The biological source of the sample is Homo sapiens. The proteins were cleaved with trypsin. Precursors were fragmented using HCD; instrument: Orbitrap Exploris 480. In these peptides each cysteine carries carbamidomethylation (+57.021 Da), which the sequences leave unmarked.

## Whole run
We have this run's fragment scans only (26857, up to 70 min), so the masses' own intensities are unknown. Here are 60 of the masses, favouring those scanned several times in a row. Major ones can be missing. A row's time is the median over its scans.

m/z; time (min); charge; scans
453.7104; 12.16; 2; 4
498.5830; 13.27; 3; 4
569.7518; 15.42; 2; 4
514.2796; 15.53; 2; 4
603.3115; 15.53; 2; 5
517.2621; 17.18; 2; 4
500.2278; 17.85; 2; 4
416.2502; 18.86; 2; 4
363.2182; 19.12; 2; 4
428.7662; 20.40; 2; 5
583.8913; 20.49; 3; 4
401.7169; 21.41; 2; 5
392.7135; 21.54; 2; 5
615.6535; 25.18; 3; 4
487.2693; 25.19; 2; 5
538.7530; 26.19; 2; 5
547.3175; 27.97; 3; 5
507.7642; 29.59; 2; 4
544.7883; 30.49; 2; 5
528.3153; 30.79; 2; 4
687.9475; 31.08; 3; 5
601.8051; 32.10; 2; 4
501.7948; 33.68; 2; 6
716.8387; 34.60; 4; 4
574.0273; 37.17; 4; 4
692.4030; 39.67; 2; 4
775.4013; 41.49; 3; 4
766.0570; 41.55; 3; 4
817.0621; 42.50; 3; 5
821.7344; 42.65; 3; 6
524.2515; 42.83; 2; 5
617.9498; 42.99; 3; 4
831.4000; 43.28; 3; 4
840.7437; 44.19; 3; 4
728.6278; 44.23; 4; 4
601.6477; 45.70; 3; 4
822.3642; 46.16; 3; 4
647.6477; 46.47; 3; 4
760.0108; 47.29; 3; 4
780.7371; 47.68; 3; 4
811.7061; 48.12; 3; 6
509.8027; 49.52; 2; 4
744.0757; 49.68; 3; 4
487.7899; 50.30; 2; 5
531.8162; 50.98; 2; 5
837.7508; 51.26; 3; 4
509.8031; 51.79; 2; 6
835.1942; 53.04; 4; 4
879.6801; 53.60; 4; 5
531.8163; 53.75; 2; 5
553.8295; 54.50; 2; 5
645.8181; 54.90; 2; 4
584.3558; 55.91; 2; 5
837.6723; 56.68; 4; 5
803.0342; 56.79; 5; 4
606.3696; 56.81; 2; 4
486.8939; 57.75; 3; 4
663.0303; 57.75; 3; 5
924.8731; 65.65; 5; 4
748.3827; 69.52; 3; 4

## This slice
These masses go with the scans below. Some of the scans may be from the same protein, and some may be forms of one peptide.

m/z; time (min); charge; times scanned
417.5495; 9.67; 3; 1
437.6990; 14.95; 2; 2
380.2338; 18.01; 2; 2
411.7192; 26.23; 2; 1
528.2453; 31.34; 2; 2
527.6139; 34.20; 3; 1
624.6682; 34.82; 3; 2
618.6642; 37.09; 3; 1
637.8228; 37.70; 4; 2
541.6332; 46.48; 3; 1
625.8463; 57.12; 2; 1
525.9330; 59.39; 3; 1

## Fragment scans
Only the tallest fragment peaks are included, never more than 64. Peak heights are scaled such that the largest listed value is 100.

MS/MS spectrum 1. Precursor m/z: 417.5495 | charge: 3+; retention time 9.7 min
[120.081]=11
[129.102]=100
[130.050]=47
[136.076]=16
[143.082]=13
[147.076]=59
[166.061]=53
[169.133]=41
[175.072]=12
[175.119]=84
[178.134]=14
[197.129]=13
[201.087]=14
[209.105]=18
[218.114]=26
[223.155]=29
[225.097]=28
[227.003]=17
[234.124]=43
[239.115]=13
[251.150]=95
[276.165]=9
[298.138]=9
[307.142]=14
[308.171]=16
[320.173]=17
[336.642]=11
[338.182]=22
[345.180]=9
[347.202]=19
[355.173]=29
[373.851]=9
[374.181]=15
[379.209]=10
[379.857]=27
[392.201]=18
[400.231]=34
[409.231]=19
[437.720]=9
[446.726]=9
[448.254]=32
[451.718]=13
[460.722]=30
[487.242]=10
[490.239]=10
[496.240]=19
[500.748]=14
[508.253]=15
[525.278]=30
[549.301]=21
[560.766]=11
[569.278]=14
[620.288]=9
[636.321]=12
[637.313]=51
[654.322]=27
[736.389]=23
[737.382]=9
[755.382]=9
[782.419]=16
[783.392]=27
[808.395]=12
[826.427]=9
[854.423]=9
ID: LHSMKEGIHAQ
Chance of being right: 0.99
Next best: -
Peaks accounted for:
130.050 y1-NH3+
147.076 y1+
201.087 y2-NH3+
218.114 y2+
223.155 a2+
251.150 b2+
308.171 int(GIH)
320.173 b3-H2O+
338.182 b3+
355.173 y3+
379.209 int(GIHA)
379.857 y10+++
500.748 y9++
508.253 y5-NH3+
525.278 y5+
560.766 y10-NH3++
569.278 y10++
654.322 y6+
782.419 y7+

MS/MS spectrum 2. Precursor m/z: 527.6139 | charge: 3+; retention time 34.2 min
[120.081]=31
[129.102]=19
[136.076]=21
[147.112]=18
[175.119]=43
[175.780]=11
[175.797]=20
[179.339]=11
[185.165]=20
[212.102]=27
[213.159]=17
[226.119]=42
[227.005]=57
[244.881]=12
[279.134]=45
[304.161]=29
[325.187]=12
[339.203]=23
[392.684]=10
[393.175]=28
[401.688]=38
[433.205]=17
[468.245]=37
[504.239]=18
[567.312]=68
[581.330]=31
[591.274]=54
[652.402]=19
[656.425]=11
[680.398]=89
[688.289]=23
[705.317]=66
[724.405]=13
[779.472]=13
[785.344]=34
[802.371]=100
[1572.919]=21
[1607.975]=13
ID: VPQLEIVPNSAEER
Chance of being right: 0.99
Next best: -
Peaks accounted for:
175.119 y1+
185.165 int(IV-CO)
212.102 int(PN)
213.159 int(IV)
226.119 int(PQ)
304.161 y2+
325.187 b3+
339.203 int(PQL)
392.684 y7-H2O++
393.175 y7-NH3++
401.688 y7++
433.205 y3+
468.245 int(PQLE)
504.239 y4+
567.312 b5+
581.330 int(PQLEI)
591.274 y5+
652.402 a6+
680.398 b6+
688.289 y6-NH3+
705.317 y6+
779.472 b7+
785.344 y7-NH3+
802.371 y7+

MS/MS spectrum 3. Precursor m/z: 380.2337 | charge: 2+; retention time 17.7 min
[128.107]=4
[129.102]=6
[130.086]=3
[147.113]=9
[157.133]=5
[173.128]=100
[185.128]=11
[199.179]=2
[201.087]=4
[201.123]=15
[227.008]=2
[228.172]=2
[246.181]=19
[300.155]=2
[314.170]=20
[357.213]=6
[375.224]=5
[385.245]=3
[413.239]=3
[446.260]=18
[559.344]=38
ID: VTIAEVK
Chance of being right: 0.99
Next best: -
Peaks accounted for:
129.102 y1-H2O+
130.086 y1-NH3+
147.113 y1+
157.133 int(IA-CO)
173.128 a2+
185.128 int(IA)
201.087 int(AE)
201.123 b2+
228.172 y2-H2O+
246.181 y2+
300.155 int(AEV)
314.170 int(IAE)
357.213 y3-H2O+
375.224 y3+
385.245 b4+
413.239 int(IAEV)
446.260 y4+
559.344 y5+

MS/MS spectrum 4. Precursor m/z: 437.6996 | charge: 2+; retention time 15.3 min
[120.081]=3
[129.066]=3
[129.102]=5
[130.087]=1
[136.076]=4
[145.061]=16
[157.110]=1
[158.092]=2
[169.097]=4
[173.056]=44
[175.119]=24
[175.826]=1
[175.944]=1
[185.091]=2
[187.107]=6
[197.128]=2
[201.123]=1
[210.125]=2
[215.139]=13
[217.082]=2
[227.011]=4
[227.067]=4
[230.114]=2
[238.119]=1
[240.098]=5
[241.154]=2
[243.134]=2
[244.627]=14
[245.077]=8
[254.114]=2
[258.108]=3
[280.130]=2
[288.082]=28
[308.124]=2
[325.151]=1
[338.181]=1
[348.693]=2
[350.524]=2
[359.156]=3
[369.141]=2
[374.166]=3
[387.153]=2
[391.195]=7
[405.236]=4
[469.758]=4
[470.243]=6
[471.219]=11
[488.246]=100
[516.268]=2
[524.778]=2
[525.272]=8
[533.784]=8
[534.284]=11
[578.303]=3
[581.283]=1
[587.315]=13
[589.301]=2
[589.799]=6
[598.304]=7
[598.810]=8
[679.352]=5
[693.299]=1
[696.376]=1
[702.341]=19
ID: [Carbamyl]-EDVPSER
Chance of being right: 0.90
Next best: -
Peaks accounted for:
145.061 a1+
158.092 y1-NH3+
173.056 b1+
175.119 y1+
185.091 int(PS)
197.128 int(VP)
217.082 int(SE)
244.627 y4++
288.082 b2+
359.156 a3+
369.141 b3-H2O+
374.166 y3-NH3+
387.153 b3+
391.195 y3+
471.219 y4-NH3+
488.246 y4+
587.315 y5+
702.341 y6+

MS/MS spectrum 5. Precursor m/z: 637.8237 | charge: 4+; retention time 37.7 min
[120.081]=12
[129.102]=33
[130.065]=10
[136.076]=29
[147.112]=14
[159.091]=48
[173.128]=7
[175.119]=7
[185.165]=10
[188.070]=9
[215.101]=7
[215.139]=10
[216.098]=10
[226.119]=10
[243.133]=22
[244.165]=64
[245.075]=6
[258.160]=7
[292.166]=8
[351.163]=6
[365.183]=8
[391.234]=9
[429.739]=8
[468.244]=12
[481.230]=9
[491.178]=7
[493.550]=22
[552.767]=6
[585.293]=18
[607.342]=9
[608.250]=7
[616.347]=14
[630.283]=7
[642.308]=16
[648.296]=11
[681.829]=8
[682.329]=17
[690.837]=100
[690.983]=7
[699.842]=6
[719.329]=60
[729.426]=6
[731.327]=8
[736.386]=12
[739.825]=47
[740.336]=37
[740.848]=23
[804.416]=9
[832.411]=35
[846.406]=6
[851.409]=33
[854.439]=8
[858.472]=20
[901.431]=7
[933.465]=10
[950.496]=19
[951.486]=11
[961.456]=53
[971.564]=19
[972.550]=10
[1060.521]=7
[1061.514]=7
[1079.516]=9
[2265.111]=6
ID: YKVPQLEIVPNS[Phospho]AEERLHSMK
Chance of being right: 0.75
Next best: YKVPQLEIVPNSAEERLHS[Phospho]MK - 0.15
The fragments leave the site open.
Fragments explained for the first candidate:
129.102 y1-H2O+
136.076 immonium Y
147.112 y1+
292.166 b2+
365.183 y3+
391.234 b3+
429.739 b7++
468.244 int(PQLE)
493.550 y12+++
585.293 y10-H3PO4++
616.347 b5+
642.308 y11-H3PO4++
690.837 y12-H3PO4++
729.426 b6+
731.327 y12-NH3++
739.825 y12++
858.472 b7+
901.431 y15-H2O++
971.564 b8+
1079.516 y18++

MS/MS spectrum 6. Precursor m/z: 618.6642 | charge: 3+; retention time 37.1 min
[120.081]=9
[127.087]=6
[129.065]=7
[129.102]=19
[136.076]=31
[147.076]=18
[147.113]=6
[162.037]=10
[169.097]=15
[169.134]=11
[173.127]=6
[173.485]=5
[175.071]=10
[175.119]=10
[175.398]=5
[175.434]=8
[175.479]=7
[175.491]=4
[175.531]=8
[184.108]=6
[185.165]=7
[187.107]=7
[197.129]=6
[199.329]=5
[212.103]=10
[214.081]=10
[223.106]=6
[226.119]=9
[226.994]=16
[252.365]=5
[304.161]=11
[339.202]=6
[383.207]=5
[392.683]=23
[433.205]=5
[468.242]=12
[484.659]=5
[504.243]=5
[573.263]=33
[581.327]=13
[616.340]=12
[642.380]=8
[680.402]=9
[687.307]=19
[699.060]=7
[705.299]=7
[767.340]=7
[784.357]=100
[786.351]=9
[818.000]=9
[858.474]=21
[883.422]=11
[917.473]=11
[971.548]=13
Relative to scan 2, this peptide measures about 273.15 Da heavier. The peaks in common include that scan's y1+, y2+, y3+ and y4+.
ID: YKVPQLEIVPNS[Dehydrated]AEER
Chance of being right: 0.90
Next best: -
Peaks accounted for:
136.076 immonium Y
169.134 int(VP-CO)
175.119 y1+
184.108 int(PN-CO)
197.129 int(VP)
212.103 int(PN)
226.119 int(PQ)
304.161 y2+
339.202 int(PQL)
392.683 y7++
433.205 y3+
468.242 int(PQLE)
504.243 y4+
573.263 y5+
581.327 int(PQLEI)
616.340 b5+
680.402 int(PQLEIV)
687.307 y6+
767.340 y7-NH3+
784.357 y7+
858.474 b7+
883.422 y8+
971.548 b8+

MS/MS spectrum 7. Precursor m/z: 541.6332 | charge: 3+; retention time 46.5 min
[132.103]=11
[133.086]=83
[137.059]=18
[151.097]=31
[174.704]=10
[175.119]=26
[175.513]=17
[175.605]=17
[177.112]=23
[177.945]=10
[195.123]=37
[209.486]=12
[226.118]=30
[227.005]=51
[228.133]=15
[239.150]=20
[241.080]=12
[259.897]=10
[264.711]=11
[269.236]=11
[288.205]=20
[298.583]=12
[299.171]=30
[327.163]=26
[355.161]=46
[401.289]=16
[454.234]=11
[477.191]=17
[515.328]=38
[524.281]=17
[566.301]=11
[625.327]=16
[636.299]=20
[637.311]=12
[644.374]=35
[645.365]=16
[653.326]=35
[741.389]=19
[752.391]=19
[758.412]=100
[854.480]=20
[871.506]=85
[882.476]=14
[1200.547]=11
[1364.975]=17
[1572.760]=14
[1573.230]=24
ID: QGLPQEVLNENLLR
Chance of being right: 0.99
Next best: -
Peaks accounted for:
175.119 y1+
226.118 int(PQ)
228.133 int(LN)
288.205 y2+
299.171 b3+
355.161 int(PQE)
401.289 y3+
515.328 y4+
524.281 b5+
625.327 a6+
636.299 b6-NH3+
644.374 y5+
653.326 b6+
741.389 y6-NH3+
752.391 b7+
758.412 y6+
854.480 y7-NH3+
871.506 y7+

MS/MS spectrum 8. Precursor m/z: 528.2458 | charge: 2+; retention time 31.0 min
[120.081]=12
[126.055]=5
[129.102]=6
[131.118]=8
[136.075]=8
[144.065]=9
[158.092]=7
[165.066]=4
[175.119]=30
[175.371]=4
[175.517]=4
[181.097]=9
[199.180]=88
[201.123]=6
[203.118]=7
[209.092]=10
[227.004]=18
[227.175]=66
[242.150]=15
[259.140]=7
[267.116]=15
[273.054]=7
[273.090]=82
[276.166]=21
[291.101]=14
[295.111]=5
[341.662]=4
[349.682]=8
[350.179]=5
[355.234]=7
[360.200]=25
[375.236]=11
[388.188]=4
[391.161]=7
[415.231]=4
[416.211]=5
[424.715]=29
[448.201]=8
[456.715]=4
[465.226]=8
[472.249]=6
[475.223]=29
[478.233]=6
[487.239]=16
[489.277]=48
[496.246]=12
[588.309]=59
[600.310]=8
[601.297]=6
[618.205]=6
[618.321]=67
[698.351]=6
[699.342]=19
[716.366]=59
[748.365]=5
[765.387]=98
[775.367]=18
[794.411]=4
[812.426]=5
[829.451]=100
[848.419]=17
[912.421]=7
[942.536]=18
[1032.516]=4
ID: [Acetyl]-TM[Oxidation]FENVTR
Chance of being right: 0.99
Next best: -
Peaks accounted for:
120.081 immonium F
144.065 b1+
158.092 y1-NH3+
175.119 y1+
259.140 y2-NH3+
273.090 b2-H2O+
276.166 y2+
291.101 b2+
375.236 y3+
391.161 int(FEN)
424.715 y7-CH4SO++
448.201 y7-NH3++
456.715 y7++
472.249 y4-NH3+
489.277 y4+
496.246 prec-CH4SO++
600.310 y5-H2O+
601.297 y5-NH3+
618.321 y5+
748.365 y6-NH3+
765.387 y6+
848.419 y7-CH4SO+
912.421 y7+

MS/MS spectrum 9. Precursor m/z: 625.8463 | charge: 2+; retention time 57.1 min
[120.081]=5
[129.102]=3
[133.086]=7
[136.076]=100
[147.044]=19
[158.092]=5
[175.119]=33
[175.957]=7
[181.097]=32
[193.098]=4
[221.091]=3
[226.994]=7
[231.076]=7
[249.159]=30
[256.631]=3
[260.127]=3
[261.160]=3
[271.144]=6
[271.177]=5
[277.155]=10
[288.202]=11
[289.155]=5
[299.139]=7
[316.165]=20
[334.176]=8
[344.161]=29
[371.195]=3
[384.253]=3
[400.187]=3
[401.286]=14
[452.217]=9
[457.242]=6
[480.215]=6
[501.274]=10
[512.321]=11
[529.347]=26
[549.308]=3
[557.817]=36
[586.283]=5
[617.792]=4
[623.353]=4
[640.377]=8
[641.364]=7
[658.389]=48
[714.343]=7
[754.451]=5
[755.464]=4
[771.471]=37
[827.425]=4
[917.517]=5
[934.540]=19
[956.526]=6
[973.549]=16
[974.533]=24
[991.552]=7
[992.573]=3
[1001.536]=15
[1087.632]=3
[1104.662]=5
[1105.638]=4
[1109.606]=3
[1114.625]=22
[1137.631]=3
ID: unknown

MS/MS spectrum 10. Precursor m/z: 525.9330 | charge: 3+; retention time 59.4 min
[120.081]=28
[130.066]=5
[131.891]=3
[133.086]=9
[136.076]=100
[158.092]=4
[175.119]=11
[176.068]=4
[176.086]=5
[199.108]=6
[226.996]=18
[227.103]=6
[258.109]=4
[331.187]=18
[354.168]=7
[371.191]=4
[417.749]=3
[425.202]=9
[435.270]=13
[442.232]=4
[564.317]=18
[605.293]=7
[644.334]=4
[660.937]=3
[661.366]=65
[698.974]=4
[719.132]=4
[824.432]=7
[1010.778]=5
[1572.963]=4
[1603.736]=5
ID: QELAYFYPELFR
Chance of being right: 0.99
Next best: -
Peaks accounted for:
120.081 immonium F
136.076 immonium Y
158.092 y1-NH3+
175.119 y1+
199.108 int(PE-CO)
227.103 int(PE)
258.109 b2+
331.187 y5++
354.168 b3-NH3+
371.191 b3+
425.202 b4-NH3+
435.270 y3+
442.232 b4+
564.317 y4+
605.293 b5+
644.334 y5-NH3+
661.366 y5+
824.432 y6+

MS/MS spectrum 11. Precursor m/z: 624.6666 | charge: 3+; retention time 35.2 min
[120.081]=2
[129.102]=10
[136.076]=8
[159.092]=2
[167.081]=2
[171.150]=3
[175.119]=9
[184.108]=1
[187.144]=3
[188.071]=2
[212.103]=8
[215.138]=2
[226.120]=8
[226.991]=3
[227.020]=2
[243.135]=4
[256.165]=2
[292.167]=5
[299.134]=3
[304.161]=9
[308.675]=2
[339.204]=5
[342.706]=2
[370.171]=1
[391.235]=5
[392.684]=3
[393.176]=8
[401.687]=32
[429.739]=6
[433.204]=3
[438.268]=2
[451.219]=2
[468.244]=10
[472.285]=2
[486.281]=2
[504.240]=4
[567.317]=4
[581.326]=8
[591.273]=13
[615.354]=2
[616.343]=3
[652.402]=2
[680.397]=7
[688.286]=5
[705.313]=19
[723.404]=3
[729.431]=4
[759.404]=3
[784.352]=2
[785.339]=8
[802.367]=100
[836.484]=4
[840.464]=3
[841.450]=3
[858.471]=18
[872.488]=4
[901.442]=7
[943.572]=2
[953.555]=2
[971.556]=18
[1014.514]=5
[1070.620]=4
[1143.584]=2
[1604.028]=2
Relative to scan 6, this peptide measures about 18.01 Da heavier. Recurring here: that scan's b5+, b7+, b8+, y1+, y2+, y3+ and y4+. Shifted by that mass, divided by the ion's charge: that scan's y5+ to 591.273, y6+ to 705.313, y7+ to 802.367, y7++ to 401.687, y8+ to 901.442.
ID: YKVPQLEIVPNSAEER
Chance of being right: 0.99
Next best: -
Peaks accounted for:
136.076 immonium Y
175.119 y1+
184.108 int(PN-CO)
212.103 int(PN)
215.138 int(LE-CO)
226.120 int(PQ)
243.135 int(LE)
292.167 b2+
299.134 int(PNS)
304.161 y2+
308.675 b5++
339.204 int(PQL)
370.171 int(PNSA)
391.235 b3+
392.684 y7-H2O++
393.176 y7-NH3++
401.687 y7++
429.739 b7++
433.204 y3+
438.268 int(VPQL)
451.219 y8++
468.244 int(PQLE)
486.281 b8++
504.240 y4+
581.326 int(PQLEI)
591.273 y5+
616.343 b5+
680.397 int(PQLEIV)
688.286 y6-NH3+
705.313 y6+
729.431 b6+
784.352 y7-H2O+
785.339 y7-NH3+
802.367 y7+
840.464 b7-H2O+
841.450 b7-NH3+
858.471 b7+
901.442 y8+
953.555 b8-H2O+
971.556 b8+
1014.514 y9+
1070.620 b9+

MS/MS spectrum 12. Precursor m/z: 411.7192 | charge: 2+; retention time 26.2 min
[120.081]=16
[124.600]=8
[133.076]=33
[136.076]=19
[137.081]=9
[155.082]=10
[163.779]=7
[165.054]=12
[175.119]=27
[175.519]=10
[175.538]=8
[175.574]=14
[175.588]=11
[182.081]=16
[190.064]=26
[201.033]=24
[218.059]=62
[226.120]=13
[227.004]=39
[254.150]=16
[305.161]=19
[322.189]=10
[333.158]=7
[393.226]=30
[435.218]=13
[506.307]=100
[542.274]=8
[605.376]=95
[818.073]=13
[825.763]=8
ID: GCVLAFR
Chance of being right: 0.99
Next best: -
Peaks accounted for:
120.081 immonium F
175.119 y1+
190.064 a2+
218.059 b2+
305.161 y2-NH3+
322.189 y2+
393.226 y3+
506.307 y4+
605.376 y5+

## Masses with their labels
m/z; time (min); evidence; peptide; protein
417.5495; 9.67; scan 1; LHSMKEGIHAQ; CSN1S1 of Bos taurus, a contaminant
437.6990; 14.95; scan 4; [Carbamyl]-EDVPSER; CSN1S1 of Bos taurus, a contaminant
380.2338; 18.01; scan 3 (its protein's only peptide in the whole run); VTIAEVK; TFAP2D (rests on one peptide)
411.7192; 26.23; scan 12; GCVLAFR; GSDMA
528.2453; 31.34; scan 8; [Acetyl]-TM[Oxidation]FENVTR; GSDMA
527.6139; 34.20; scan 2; VPQLEIVPNSAEER; CSN1S1 of Bos taurus, a contaminant
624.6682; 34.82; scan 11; YKVPQLEIVPNSAEER; CSN1S1 of Bos taurus, a contaminant
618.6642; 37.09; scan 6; YKVPQLEIVPNS[Dehydrated]AEER; CSN1S1 of Bos taurus, a contaminant
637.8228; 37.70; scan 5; YKVPQLEIVPNS[Phospho]AEERLHSMK (site uncertain); CSN1S1 of Bos taurus, a contaminant
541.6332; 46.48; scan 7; QGLPQEVLNENLLR; CSN1S1 of Bos taurus, a contaminant
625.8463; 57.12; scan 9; no label; -
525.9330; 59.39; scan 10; QELAYFYPELFR; CSN1S1 of Bos taurus, a contaminant

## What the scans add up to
- Scans 1, 2, 4, 5, 6, 7, 10 and 11: 7 peptides of Alpha-S1-casein (CSN1S1, P02662, Bos taurus), a common contaminant. These scans cover residues 24-37, 99-105, 119-145 and 155-166 of its 214 residues.
- Scans 8 and 12: 2 peptides of Gasdermin-A (GSDMA, Q96QA5). These scans cover residues 2-9 and 200-206 of its 445 residues.